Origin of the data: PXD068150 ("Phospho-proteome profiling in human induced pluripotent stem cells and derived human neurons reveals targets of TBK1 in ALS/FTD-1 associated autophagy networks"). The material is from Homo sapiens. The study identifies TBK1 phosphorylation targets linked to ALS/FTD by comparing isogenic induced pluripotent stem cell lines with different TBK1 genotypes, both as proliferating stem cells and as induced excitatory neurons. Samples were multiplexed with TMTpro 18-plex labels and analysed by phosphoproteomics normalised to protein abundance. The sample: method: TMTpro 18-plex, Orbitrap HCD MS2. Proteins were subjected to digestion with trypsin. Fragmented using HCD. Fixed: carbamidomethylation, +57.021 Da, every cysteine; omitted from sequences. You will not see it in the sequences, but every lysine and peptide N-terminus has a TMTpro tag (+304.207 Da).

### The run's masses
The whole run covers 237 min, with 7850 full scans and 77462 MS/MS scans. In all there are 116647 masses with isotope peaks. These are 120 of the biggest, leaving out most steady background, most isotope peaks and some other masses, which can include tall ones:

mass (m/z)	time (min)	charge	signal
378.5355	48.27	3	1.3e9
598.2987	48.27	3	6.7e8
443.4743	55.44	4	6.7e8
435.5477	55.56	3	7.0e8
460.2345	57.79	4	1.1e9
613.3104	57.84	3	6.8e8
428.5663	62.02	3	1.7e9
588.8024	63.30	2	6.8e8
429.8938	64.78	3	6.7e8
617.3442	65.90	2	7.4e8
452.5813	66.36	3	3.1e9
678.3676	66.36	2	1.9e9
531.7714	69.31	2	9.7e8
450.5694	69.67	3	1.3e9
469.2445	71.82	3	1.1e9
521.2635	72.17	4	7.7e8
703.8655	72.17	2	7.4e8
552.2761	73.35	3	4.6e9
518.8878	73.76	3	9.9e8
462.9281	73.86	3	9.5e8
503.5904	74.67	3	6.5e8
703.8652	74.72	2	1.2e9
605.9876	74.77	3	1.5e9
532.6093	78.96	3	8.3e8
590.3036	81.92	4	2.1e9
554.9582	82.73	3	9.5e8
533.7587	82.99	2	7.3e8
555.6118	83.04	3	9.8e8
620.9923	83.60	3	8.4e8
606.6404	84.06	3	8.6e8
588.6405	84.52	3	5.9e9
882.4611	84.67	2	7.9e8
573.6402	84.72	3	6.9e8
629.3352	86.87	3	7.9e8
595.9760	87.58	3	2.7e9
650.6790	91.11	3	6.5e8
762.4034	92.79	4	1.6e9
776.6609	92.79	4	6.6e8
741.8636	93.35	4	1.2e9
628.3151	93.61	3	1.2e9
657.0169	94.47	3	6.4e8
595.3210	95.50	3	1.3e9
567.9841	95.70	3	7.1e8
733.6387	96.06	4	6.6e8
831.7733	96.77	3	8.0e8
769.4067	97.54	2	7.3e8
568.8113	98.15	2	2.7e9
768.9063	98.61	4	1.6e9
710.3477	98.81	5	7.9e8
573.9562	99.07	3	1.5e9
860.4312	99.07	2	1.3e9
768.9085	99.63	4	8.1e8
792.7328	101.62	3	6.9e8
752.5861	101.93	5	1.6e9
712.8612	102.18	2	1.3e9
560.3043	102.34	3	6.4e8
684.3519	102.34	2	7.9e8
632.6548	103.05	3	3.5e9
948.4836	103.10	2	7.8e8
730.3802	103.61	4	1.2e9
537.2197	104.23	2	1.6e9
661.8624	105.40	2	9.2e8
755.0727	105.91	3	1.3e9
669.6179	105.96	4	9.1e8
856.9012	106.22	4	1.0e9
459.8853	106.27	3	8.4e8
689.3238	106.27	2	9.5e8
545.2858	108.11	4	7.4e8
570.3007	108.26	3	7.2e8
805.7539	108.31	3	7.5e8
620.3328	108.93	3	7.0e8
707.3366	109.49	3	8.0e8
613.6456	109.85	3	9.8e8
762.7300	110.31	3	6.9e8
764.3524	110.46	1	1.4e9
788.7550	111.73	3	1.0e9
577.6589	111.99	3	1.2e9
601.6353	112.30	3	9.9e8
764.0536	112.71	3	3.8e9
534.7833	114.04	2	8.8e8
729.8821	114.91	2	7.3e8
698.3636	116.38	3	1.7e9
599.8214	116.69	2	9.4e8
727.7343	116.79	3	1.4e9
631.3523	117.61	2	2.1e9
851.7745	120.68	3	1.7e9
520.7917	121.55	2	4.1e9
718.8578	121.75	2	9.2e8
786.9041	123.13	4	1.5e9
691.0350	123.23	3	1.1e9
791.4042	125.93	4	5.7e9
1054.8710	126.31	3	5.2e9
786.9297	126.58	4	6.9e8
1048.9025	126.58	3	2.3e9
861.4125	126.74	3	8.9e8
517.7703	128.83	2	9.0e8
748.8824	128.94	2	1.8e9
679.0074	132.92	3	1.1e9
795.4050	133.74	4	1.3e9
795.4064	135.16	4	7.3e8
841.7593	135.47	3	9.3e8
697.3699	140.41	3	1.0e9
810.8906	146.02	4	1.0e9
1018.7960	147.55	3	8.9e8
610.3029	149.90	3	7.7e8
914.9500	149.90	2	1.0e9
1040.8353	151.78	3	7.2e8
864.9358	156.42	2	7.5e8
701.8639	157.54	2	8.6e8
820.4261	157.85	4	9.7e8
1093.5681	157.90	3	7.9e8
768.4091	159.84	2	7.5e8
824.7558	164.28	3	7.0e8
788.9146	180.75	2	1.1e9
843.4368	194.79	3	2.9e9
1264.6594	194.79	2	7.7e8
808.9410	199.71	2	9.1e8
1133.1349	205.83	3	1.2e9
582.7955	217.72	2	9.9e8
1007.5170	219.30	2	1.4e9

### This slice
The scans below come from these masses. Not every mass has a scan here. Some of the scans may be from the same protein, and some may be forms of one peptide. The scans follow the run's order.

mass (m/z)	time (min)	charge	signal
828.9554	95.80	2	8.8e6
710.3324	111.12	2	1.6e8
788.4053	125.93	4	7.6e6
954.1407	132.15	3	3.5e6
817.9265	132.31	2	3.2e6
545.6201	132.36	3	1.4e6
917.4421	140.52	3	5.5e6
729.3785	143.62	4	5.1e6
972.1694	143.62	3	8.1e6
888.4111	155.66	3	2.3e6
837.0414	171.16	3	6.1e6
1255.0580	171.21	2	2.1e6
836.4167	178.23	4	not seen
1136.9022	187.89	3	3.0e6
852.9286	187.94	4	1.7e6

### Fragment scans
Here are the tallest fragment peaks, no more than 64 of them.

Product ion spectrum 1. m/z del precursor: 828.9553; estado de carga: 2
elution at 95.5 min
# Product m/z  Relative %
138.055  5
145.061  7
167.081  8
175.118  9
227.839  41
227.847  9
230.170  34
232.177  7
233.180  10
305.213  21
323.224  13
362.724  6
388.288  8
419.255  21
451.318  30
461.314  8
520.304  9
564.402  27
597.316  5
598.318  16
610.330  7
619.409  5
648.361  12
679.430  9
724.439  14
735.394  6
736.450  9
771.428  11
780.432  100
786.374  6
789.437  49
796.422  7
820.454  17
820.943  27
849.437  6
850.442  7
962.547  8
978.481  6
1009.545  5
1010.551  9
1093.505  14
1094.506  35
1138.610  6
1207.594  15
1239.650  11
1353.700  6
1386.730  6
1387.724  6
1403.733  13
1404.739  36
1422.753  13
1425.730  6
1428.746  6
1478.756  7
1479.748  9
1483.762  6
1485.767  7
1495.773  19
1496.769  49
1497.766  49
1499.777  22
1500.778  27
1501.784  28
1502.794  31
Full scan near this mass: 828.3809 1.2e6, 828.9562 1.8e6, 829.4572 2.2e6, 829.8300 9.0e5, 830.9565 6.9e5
What each peak is:
  451.318 y1
  564.402 y2
  305.213 intact tag
  419.255 b1
  1093.505 b7
  648.361 b3
  520.304 b2
  679.430 y3
  978.481 b6
  849.437 b5
  735.394 b4
  1009.545 y6
Sequence: NTQSNEDLK (almost certain, 99%)
From: Golgin subfamily A member 2 (GOLGA2, Q08379)

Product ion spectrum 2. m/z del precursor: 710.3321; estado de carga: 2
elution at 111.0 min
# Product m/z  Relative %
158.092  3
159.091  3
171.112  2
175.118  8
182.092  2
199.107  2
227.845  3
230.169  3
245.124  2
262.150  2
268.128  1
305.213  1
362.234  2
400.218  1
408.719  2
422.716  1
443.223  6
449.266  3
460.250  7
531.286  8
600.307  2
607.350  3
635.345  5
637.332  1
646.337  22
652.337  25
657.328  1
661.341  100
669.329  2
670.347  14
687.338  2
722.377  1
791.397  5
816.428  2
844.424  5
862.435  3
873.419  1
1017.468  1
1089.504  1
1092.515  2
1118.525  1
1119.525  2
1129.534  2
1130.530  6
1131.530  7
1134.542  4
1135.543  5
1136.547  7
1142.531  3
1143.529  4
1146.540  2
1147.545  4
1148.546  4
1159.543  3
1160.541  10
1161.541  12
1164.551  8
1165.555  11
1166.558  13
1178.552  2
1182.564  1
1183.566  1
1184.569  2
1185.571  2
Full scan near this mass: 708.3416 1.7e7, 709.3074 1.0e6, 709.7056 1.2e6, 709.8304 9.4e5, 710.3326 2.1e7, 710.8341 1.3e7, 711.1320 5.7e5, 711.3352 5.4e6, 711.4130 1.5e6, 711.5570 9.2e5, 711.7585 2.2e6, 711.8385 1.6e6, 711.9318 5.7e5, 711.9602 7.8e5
What each peak is:
  661.341 parent-H3PO4^2
  531.286 y5
  175.118 y1
  460.250 y4
  443.223 y4-NH3
  635.345 b3
  791.397 b5-H3PO4
  449.266 b2
  862.435 b6-H3PO4
  159.091 immonium W
  607.350 a3
  158.092 y1-NH3
  362.234 b1
  171.112 internal PT-CO
  262.150 y2
  600.307 y6-H3PO4
  245.124 y2-NH3
  199.107 internal PT
  687.338 y7-H3PO4
  305.213 intact tag
  722.377 b4
  873.419 y8-H3PO4
Sequence: GSWSS[+79.9663]APTSR (almost certain, 98%)
From: Pleckstrin homology domain-containing family G member 2 (PLEKHG2, Q9H7P9)

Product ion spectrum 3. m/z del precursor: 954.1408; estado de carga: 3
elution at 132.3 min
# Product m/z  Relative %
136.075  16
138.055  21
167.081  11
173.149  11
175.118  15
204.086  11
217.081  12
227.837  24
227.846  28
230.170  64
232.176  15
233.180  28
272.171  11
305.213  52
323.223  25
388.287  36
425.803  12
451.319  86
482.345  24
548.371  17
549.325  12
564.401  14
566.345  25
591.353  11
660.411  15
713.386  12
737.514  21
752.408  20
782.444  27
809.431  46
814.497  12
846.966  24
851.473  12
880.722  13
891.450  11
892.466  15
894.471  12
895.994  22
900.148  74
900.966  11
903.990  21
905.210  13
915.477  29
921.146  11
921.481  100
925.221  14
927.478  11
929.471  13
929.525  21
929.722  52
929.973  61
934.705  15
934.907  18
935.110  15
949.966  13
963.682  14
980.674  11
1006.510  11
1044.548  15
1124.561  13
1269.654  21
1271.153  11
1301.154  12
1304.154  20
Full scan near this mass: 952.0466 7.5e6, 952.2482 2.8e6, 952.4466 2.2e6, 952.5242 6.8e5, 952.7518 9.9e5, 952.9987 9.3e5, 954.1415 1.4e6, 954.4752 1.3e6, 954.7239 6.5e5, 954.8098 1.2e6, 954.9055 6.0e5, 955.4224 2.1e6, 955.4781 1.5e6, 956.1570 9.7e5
What each peak is:
  921.481 parent-H3PO4^3
  451.319 y1
  305.213 intact tag
  809.431 y5
  782.444 b9-H3PO4^2
  566.345 y2
  846.966 b10-H3PO4^2
  482.345 b3^2
  737.514 b1
  903.990 b11-H3PO4^2
  752.408 y4
  660.411 b7-H3PO4^2
  892.466 y6-CH4SO
  963.682 b3
  425.803 b2^2
  1006.510 y7-CH4SO
Sequence: KLLSAS[+79.9663]EEDENM[+15.9949]GGEDK (about even, 60%) or KLLS[+79.9663]ASEEDENM[+15.9949]GGEDK (about even, 40%)
From: Bromodomain and WD repeat-containing protein 3 (BRWD3, Q6RI45)

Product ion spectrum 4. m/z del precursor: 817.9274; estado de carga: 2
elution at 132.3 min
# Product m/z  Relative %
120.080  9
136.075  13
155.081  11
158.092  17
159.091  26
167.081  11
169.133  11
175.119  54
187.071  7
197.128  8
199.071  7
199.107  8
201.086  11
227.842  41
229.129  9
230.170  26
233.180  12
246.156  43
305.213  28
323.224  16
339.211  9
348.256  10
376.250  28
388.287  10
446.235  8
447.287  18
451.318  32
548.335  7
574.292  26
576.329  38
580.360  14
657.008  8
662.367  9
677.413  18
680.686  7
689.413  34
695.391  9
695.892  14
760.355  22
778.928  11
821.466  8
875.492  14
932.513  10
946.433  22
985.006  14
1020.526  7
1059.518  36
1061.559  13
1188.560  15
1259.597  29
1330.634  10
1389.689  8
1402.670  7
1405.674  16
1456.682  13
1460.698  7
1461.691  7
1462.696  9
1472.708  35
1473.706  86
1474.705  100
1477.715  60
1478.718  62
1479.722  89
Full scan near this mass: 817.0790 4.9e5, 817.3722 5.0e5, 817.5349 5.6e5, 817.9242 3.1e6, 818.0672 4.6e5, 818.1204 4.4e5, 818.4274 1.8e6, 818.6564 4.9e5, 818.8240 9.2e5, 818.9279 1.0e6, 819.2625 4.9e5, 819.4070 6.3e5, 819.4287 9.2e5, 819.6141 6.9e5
What each peak is:
  175.119 y1
  246.156 y2
  576.329 b3
  1059.518 y9
  689.413 b4
  1259.597 y11
  305.213 intact tag
  376.250 b1
  159.091 immonium W
  574.292 y5
  946.433 y8
  760.355 y7
  447.287 b2
  158.092 y1-NH3
  1188.560 y10
  875.492 b5
  1061.559 b7
  348.256 a1
  932.513 b6
  229.129 y2-NH3
  446.235 y4
  1389.689 b10
  548.335 a3
Sequence: AAELWGEQAEAR (almost certain, 99%)
From: Golgin subfamily A member 2 (GOLGA2, Q08379)

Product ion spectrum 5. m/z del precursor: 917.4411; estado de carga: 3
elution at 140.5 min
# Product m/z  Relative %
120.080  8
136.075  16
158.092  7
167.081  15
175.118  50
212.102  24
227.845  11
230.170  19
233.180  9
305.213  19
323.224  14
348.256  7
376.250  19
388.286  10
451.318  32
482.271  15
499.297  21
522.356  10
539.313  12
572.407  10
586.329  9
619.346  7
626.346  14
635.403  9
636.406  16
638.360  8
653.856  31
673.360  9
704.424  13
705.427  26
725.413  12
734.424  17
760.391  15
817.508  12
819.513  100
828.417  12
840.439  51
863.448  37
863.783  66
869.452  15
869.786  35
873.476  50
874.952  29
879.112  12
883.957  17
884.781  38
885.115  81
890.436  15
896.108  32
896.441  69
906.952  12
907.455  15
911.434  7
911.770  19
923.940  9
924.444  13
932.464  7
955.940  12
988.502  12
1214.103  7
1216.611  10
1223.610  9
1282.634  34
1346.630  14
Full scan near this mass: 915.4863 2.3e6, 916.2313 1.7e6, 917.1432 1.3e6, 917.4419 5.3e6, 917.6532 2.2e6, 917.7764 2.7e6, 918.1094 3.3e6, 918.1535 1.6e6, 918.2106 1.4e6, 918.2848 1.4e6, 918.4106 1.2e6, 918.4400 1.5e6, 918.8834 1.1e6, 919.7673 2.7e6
What each peak is:
  885.115 parent-H3PO4^3+i
  896.441 parent-CH4SO^3+i
  840.439 b5
  873.476 y8
  175.118 y1
  884.781 parent-H3PO4^3
  1282.634 y12-CH4SO
  896.108 parent-CH4SO^3
  653.856 b10-H3PO4^2
  499.297 y4
  305.213 intact tag
  911.770 parent-NH3^3
  376.250 b1
  136.075 immonium Y
  482.271 y4-NH3
  760.391 y7
  890.436 b14-H3PO4^2
  907.455 y17-H3PO4^2+i
  626.346 b3
  1346.630 y12
  924.444 y17-CH4SO^2+i
  725.413 b4
  955.940 y17^2
  988.502 y9
  906.952 y17-H3PO4^2
  539.313 b2
  586.329 y5
  673.360 y6
  923.940 y17-CH4SO^2
  348.256 a1
  619.346 b9^2
  158.092 y1-NH3
  911.434 parent-H2O^3
Sequence: AYSVN[+0.9840]GALRS[+79.9663]PNM[+15.9949]DISSSPNIR (highly likely, 90%)
From: Bromodomain and WD repeat-containing protein 3 (BRWD3, Q6RI45)

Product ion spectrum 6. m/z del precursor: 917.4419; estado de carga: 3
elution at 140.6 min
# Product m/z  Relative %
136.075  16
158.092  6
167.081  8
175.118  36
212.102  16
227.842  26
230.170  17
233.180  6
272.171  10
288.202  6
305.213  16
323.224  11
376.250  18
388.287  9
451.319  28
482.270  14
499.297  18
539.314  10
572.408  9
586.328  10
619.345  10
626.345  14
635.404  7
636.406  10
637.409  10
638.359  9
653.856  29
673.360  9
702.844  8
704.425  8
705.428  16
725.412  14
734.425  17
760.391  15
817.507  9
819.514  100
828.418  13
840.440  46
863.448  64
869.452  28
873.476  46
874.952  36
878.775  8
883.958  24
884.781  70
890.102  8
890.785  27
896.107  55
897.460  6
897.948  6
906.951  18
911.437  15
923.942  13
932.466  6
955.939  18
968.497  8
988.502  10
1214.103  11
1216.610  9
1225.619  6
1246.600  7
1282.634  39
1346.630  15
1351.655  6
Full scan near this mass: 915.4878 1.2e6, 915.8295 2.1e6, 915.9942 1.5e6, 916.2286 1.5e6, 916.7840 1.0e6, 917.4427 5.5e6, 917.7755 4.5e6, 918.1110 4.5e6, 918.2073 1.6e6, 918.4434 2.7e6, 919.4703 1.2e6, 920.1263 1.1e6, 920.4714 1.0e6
Same precursor as scan 5 and at about the same time. Recurring here: that scan's y4, y5, y6, y7, y8, y9, y12 and y17^2.
What each peak is:
  884.781 parent-H3PO4^3
  896.107 parent-CH4SO^3
  840.440 b5
  873.476 y8
  1282.634 y12-CH4SO
  175.118 y1
  653.856 b10-H3PO4^2
  499.297 y4
  906.951 y17-H3PO4^2
  955.939 y17^2
  376.250 b1
  136.075 immonium Y
  212.102 internal PN
  305.213 intact tag
  760.391 y7
  911.437 parent-H2O^3
  1346.630 y12
  482.270 y4-NH3
  626.345 b3
  725.412 b4
  923.942 y17-CH4SO^2
  619.345 b9^2
  988.502 y9
  539.314 b2
  586.328 y5
  673.360 y6
  968.497 b7
  702.844 b10^2
  897.460 b6
  158.092 y1-NH3
  288.202 y2
Sequence: AYSVN[+0.9840]GALRS[+79.9663]PNM[+15.9949]DISSSPNIR (highly likely, 90%)
From: Bromodomain and WD repeat-containing protein 3 (BRWD3, Q6RI45)

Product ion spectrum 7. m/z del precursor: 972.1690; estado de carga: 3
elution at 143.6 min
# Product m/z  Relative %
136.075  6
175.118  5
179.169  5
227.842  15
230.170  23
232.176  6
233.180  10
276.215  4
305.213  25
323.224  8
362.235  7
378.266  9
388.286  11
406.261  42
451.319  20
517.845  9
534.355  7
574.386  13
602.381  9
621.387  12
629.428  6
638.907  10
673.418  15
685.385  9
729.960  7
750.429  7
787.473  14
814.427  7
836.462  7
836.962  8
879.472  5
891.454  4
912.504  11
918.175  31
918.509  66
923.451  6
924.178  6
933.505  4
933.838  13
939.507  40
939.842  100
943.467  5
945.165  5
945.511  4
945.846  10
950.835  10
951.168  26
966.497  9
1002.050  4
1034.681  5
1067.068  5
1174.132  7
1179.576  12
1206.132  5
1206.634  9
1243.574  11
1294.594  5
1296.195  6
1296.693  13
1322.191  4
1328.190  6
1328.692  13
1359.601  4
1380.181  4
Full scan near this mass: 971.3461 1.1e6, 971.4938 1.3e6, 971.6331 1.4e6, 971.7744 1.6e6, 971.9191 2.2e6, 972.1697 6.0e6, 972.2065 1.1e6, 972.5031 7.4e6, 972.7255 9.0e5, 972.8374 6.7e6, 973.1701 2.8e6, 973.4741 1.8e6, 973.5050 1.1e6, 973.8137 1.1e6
What each peak is:
  939.842 parent-H3PO4^3+i
  406.261 b1
  939.507 parent-H3PO4^3
  951.168 parent-CH4SO^3+i
  305.213 intact tag
  451.319 y1
  673.418 b7-H3PO4^2
  787.473 b9-H3PO4^2
  574.386 b5^2
  1179.576 y8-CH4SO
  621.387 y3-CH4SO
  1243.574 y8
  638.907 b6^2
  950.835 parent-CH4SO^3
  966.497 parent-NH3^3
  517.845 b4^2
  685.385 y3
  602.381 b3
  1206.634 y16-H3PO4^2+i
  378.266 a1
  836.962 b9^2+i
  729.960 b8-H3PO4^2
  534.355 y2-CH4SO
  750.429 y4-CH4SO
  836.462 b9^2
  814.427 y4
  629.428 internal PVK
  943.467 y5
  879.472 y5-CH4SO
  1206.132 y16-H3PO4^2
  1034.681 b4
  1002.050 b13-H3PO4^2
Sequence: TPVKLES[+79.9663]IDGNEEESM[+15.9949]K (almost certain, 99%)
From: Gem-associated protein 5 (GEMIN5, Q8TEQ6)

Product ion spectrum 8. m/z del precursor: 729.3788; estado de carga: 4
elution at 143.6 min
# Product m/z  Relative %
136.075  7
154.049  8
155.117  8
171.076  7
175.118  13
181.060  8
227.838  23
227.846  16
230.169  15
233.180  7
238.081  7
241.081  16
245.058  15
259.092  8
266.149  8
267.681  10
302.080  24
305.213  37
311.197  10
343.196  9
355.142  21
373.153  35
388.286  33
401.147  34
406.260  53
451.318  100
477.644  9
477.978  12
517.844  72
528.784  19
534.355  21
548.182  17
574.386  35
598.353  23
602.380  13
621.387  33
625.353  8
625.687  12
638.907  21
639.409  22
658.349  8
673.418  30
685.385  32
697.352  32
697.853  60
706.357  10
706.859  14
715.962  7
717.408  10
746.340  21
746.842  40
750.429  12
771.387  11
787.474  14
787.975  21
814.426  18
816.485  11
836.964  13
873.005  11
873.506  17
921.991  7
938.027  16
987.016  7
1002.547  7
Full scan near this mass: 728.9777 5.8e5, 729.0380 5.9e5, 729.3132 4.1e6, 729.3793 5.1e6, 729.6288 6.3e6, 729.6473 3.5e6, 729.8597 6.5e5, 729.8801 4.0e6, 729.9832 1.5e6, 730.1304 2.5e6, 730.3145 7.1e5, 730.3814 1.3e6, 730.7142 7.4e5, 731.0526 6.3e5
The same neutral mass as scan 7, at another charge and at about the same time. Recurring here: scan 7's b1, b3, b4^2, b5^2, b6^2, y1, y3 and y4.
What each peak is:
  451.318 y1
  517.844 b4^2
  406.260 b1
  305.213 intact tag
  574.386 b5^2
  621.387 y3-CH4SO
  685.385 y3
  673.418 b7-H3PO4^2
  598.353 y2
  639.409 b6^2+i
  638.907 b6^2
  534.355 y2-CH4SO
  787.975 b9-H3PO4^2+i
  814.426 y4
  873.506 b11-H3PO4^2+i
  787.474 b9-H3PO4^2
  602.380 b3
  750.429 y4-CH4SO
  873.005 b11-H3PO4^2
  311.197 y3-CH4SO^2
  343.196 y3^2
  921.991 b11^2
Sequence: TPVKLES[+79.9663]IDGNEEESM[+15.9949]K (almost certain, 99%)
From: Gem-associated protein 5 (GEMIN5, Q8TEQ6)

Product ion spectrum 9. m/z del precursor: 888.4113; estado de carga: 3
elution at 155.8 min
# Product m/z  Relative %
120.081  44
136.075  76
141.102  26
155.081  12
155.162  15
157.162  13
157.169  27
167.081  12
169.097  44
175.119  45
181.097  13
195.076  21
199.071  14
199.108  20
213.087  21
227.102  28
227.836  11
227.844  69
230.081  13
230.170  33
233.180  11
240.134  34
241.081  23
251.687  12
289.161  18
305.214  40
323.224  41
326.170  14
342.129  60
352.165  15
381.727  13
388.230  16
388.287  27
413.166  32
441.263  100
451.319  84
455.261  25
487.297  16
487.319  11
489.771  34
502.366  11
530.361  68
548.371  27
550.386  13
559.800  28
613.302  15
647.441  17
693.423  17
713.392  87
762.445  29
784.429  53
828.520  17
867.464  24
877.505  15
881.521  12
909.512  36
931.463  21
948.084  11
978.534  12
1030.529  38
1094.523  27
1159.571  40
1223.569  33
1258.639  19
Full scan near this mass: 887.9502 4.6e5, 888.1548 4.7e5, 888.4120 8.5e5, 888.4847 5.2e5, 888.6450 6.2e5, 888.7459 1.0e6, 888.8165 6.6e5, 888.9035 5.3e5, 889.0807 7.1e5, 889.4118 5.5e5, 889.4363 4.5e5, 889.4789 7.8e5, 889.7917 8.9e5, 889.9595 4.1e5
What each peak is:
  713.392 y6
  136.075 immonium Y
  784.429 y7
  175.119 y1
  120.081 immonium F
  305.214 intact tag
  1159.571 y10-CH4SO
  1030.529 y9-CH4SO
  1223.569 y10
  1094.523 y9
  867.464 y8-CH4SO
  931.463 y8
  289.161 y2
  388.230 y3
  487.297 y4
  326.170 internal PEV
Sequence: RAYSFCGT[+79.9663]IEYM[+15.9949]APEVVNR (less likely, 30%) or RAYS[+79.9663]FCGTIEYM[+15.9949]APEVVNR (less likely, 30%) or RAY[+79.9663]SFCGTIEYM[+15.9949]APEVVNR (less likely, 25%)
From: Ribosomal protein S6 kinase alpha-2 (RPS6KA2, Q15349)

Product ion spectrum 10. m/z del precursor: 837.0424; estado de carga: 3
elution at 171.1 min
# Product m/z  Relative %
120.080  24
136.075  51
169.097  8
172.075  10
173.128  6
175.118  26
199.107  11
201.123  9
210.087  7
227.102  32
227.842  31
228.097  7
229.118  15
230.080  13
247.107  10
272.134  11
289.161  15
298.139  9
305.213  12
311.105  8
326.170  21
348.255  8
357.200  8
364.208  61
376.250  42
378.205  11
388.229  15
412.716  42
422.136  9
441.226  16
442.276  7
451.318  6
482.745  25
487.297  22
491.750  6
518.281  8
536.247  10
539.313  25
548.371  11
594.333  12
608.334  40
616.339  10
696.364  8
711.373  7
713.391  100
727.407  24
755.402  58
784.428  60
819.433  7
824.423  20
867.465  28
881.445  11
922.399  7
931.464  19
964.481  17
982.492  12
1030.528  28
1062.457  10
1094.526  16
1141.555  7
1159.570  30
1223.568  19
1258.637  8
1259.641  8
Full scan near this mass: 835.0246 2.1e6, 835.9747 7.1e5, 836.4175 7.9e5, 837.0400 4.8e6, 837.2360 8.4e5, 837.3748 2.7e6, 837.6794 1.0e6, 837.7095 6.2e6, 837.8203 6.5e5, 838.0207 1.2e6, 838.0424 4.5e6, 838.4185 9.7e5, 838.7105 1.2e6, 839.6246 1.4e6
What each peak is:
  713.391 y6
  784.428 y7
  755.402 b4-H3PO4
  136.075 immonium Y
  376.250 b1
  608.334 b3-H3PO4
  227.102 internal PE
  1159.570 y10-CH4SO
  867.465 y8-CH4SO
  1030.528 y9-CH4SO
  175.118 y1
  539.313 b2
  120.080 immonium F
  487.297 y4
  326.170 internal PEV
  931.464 y8
  1223.568 y10
  1094.526 y9
  388.229 y3
  289.161 y2
  229.118 internal EV
  305.213 intact tag
  199.107 internal PE-CO
  272.134 y2-NH3
  616.339 y5
  298.139 internal APE
  201.123 internal EV-CO
  696.364 y6-NH3
  357.200 y6^2
  169.097 internal AP
  348.255 a1
  311.105 internal YM[+15.9949]
Sequence: AYS[+79.9663]FCGTIEYM[+15.9949]APEVVNR with an M+2 precursor (highly likely, 90%)
From: Ribosomal protein S6 kinase alpha-2 (RPS6KA2, Q15349)

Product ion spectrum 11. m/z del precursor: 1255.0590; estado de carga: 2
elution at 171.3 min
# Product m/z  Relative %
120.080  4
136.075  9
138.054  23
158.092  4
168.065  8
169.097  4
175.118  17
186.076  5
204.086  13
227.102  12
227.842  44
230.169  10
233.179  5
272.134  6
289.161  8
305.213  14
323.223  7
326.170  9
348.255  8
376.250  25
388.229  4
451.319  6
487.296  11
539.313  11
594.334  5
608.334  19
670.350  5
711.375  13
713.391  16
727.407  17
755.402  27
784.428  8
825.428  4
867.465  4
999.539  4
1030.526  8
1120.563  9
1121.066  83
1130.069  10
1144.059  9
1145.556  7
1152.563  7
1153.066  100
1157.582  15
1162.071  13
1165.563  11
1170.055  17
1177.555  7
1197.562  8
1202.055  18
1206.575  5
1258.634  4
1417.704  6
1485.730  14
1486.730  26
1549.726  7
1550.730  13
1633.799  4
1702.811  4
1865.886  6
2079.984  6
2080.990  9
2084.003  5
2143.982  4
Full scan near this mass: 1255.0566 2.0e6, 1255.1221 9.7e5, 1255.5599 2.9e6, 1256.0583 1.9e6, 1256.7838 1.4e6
What each peak is:
  755.402 b4-H3PO4
  376.250 b1
  608.334 b3-H3PO4
  175.118 y1
  713.391 y6
  305.213 intact tag
  539.313 b2
  487.296 y4
  136.075 immonium Y
  326.170 internal PEV
  1030.526 y9-CH4SO
  348.255 a1
  784.428 y7
  289.161 y2
  272.134 y2-NH3
  388.229 y3
  158.092 y1-NH3
  120.080 immonium F
  867.465 y8-CH4SO
Sequence: AYS[+79.9663]FCGTIEYM[+15.9949]APEVVNR with an M+2 precursor (highly likely, 85%)
From: Ribosomal protein S6 kinase alpha-2 (RPS6KA2, Q15349)

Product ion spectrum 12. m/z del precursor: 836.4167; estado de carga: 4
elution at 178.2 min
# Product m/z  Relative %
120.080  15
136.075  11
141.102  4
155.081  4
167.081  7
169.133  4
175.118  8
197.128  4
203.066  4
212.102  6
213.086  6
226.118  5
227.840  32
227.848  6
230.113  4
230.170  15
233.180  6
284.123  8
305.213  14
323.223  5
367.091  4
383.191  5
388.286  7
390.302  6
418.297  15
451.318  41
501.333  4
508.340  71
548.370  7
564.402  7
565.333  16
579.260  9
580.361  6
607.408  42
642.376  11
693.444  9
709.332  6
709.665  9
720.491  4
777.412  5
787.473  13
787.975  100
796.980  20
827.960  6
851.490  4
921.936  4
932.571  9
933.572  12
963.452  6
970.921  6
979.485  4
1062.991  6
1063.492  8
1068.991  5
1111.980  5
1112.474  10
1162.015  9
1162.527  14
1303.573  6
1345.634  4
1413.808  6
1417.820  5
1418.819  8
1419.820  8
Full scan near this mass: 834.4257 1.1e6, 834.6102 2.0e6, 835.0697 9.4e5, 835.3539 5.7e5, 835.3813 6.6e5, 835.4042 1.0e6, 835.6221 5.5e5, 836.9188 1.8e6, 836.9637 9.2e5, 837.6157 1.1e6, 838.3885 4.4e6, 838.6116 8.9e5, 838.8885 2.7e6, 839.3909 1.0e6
What each peak is:
  508.340 y2
  607.408 y3
  451.318 y1
  565.333 b2
  418.297 b1
  1162.527 b8-H3PO4
  305.213 intact tag
  1112.474 b17^2+i
  284.123 internal EPG
  1063.492 b17-H3PO4^2+i
  390.302 a1
  1303.573 b21-NH3^2
  1062.991 b17-H3PO4^2
  1111.980 b17^2
  777.412 b4
  383.191 internal PGEV
  501.333 b2-CH4SO
  720.491 y4
Sequence: IM[+15.9949]PDSNDS[+79.9663]PPAEREPGEVVDSLVGK (more likely than not, 65%) or IM[+15.9949]PDS[+79.9663]NDSPPAEREPGEVVDSLVGK (less likely, 20%)
From: Spindlin-1 (SPIN1, Q9Y657)

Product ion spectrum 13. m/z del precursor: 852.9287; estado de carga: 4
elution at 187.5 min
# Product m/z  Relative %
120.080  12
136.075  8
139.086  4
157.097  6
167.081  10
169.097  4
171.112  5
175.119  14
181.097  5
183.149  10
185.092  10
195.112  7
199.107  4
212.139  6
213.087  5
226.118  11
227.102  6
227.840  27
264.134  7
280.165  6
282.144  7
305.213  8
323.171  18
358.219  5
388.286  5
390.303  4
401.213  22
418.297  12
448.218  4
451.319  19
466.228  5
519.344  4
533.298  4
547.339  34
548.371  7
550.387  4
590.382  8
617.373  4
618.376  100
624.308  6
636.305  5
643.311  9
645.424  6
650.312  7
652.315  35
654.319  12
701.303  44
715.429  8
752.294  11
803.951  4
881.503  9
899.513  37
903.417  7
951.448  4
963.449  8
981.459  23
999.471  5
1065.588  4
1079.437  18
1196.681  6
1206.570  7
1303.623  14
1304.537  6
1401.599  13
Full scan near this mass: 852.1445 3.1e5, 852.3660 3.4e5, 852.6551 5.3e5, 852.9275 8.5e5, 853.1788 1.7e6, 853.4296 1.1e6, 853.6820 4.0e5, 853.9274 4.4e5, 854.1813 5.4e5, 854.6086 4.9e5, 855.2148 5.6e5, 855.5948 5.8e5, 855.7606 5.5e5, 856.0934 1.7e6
What each peak is:
  618.376 b3
  701.303 y12^2
  899.513 b6
  652.315 y12-H3PO4^2
  547.339 b2
  981.459 y9-H3PO4
  401.213 y3
  323.171 internal PPQ
  1079.437 y9
  1303.623 y12-H3PO4
  175.119 y1
  1401.599 y12
  654.319 y6-H3PO4
  418.297 b1
  226.118 internal PQ
  752.294 y6
  185.092 internal PS
  167.081 internal PS-H2O
  881.503 b6-H2O
  305.213 intact tag
  715.429 b4
  590.382 a3
  282.144 internal PPS
  195.112 internal PP
  1206.570 y11-H3PO4
  264.134 internal PPS-H2O
  650.312 internal PPQPTE
  157.097 internal PS-CO
  227.102 internal EP
  1304.537 y11
  1196.681 b9
  181.097 internal PT-H2O
  466.228 internal PPSPS
  171.112 internal LG
  390.303 a1
  169.097 internal AP
  199.107 internal PT
  519.344 a2
  1065.588 b8-H2O
Sequence: LEAPPSPSLGSGLGTEPLPPQPTEPSS[+79.9663]PER (more likely than not, 75%) or LEAPPSPSLGSGLGTEPLPPQPTEPS[+79.9663]SPER (less likely, 15%)
From: Capping protein, Arp2/3 and myosin-I linker protein 2 (CARMIL2, Q6F5E8)

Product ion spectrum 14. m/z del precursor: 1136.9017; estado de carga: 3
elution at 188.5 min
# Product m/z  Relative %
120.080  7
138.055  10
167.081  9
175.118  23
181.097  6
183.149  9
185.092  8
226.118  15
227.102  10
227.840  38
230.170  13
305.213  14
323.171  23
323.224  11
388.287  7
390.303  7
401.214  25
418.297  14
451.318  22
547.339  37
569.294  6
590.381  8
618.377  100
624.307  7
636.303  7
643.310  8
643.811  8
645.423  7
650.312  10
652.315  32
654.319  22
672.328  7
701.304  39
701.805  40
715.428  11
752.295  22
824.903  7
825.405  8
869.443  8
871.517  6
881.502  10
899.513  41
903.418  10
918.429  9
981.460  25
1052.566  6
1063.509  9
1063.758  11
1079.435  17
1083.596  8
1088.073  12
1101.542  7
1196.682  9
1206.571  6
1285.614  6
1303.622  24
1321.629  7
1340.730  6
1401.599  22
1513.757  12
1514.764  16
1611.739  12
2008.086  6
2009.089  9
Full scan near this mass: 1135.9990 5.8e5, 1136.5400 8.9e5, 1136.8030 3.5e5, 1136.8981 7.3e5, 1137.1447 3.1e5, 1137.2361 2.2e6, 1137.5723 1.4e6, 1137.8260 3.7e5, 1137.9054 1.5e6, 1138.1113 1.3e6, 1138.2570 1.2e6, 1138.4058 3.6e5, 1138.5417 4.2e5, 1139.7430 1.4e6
What each peak is:
  618.377 b3
  899.513 b6
  701.805 y12^2+i
  701.304 y12^2
  547.339 b2
  652.315 y12-H3PO4^2
  401.214 y3
  981.460 y9-H3PO4
  1303.622 y12-H3PO4
  175.118 y1
  323.171 internal PPQ
  752.295 y6
  654.319 y6-H3PO4
  1401.599 y12
  1079.435 y9
  1514.764 y14-H3PO4+i
  226.118 internal PQ
  305.213 intact tag
  418.297 b1
  1513.757 y14-H3PO4
  1611.739 y14
  715.428 b4
  650.312 internal PPQPTE
  881.502 b6-H2O
  227.102 internal EP
  167.081 internal PS-H2O
  1196.682 b9
  2009.089 b18+i
  185.092 internal PS
  590.381 a3
  1083.596 b8
  390.303 a1
  1206.571 y11-H3PO4
  1340.730 b11
  2008.086 b18
  871.517 a6
Sequence: LEAPPSPSLGSGLGTEPLPPQPTEPSS[+79.9663]PER (highly likely, 85%) or LEAPPSPSLGSGLGTEPLPPQPTEPS[+79.9663]SPER (less likely, 15%)
From: Capping protein, Arp2/3 and myosin-I linker protein 2 (CARMIL2, Q6F5E8)

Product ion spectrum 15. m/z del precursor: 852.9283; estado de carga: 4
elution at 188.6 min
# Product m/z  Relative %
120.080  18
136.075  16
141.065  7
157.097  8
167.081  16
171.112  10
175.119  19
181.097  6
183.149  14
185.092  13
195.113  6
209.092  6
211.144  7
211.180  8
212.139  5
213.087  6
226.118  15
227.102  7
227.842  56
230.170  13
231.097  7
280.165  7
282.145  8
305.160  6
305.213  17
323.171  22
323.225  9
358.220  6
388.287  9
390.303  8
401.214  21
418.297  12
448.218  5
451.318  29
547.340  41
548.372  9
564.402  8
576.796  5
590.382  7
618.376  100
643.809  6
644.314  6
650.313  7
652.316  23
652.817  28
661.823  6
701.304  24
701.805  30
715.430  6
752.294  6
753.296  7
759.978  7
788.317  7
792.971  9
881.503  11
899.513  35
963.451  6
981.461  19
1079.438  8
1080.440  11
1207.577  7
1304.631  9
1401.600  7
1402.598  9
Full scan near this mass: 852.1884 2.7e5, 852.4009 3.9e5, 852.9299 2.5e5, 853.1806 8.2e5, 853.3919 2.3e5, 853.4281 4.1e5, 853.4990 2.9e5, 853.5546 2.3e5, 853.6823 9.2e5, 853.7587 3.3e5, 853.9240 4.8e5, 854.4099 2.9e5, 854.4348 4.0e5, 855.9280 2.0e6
The same neutral mass as scan 14, at another charge and at about the same time. The peaks in common include scan 14's b4, b6, y1, y3, y6, y9, y12 and y12^2.
What each peak is:
  618.376 b3
  547.340 b2
  899.513 b6
  701.805 y12^2+i
  652.817 y12-H3PO4^2+i
  701.304 y12^2
  652.316 y12-H3PO4^2
  323.171 internal PPQ
  401.214 y3
  175.119 y1
  981.461 y9-H3PO4
  305.213 intact tag
  418.297 b1
  881.503 b6-H2O
  1402.598 y12+i
  1079.438 y9
  282.145 internal PPS
  390.303 a1
  1401.600 y12
  590.382 a3
  650.313 internal PPQPTE
  715.430 b4
  752.294 y6
Sequence: LEAPPSPSLGSGLGTEPLPPQPTEPSS[+79.9663]PER (more likely than not, 70%) or LEAPPSPSLGSGLGTEPLPPQPTEPS[+79.9663]SPER (less likely, 15%)
From: Capping protein, Arp2/3 and myosin-I linker protein 2 (CARMIL2, Q6F5E8)

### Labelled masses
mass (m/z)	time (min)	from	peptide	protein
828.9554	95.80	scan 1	NTQSNEDLK	GOLGA2
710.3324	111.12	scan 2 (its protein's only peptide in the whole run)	GSWSS[+79.9663]APTSR	PLEKHG2 (rests on one peptide)
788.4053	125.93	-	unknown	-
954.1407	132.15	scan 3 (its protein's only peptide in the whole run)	KLLSAS[+79.9663]EEDENM[+15.9949]GGEDK (site uncertain)	BRWD3 (rests on one peptide)
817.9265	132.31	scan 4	AAELWGEQAEAR	GOLGA2
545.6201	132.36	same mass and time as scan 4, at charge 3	AAELWGEQAEAR	GOLGA2
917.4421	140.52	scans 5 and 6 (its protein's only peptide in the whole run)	AYSVN[+0.9840]GALRS[+79.9663]PNM[+15.9949]DISSSPNIR	BRWD3 (rests on one peptide)
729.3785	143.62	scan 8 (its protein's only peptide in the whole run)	TPVKLES[+79.9663]IDGNEEESM[+15.9949]K	GEMIN5 (rests on one peptide)
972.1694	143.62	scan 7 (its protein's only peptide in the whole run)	TPVKLES[+79.9663]IDGNEEESM[+15.9949]K	GEMIN5 (rests on one peptide)
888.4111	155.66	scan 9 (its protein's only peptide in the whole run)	RAYSFCGT[+79.9663]IEYM[+15.9949]APEVVNR (site uncertain)	RPS6KA2 (rests on one peptide)
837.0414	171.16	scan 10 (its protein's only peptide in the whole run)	AYS[+79.9663]FCGTIEYM[+15.9949]APEVVNR with an M+2 precursor	RPS6KA2 (rests on one peptide)
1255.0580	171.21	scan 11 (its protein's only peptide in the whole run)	AYS[+79.9663]FCGTIEYM[+15.9949]APEVVNR with an M+2 precursor	RPS6KA2 (rests on one peptide)
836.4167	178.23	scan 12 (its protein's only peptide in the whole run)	IM[+15.9949]PDSNDS[+79.9663]PPAEREPGEVVDSLVGK (site uncertain)	SPIN1 (rests on one peptide)
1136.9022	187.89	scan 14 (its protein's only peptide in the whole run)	LEAPPSPSLGSGLGTEPLPPQPTEPSS[+79.9663]PER (site uncertain)	CARMIL2 (rests on one peptide)
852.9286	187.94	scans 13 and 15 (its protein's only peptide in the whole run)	LEAPPSPSLGSGLGTEPLPPQPTEPSS[+79.9663]PER (site uncertain)	CARMIL2 (rests on one peptide)

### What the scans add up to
- Scans 1 and 4: 2 peptides of Golgin subfamily A member 2 (GOLGA2, Q08379). These scans cover residues 303-311 and 510-521 of its 1002 residues.
- Scans 3, 5 and 6: 2 peptides of Bromodomain and WD repeat-containing protein 3 (BRWD3, Q6RI45). These scans cover residues 676-697 and 1574-1590 of its 1802 residues.
- Scans 9, 10 and 11: 2 peptides of Ribosomal protein S6 kinase alpha-2 (RPS6KA2, Q15349). These scans cover residues 215-233 of its 733 residues.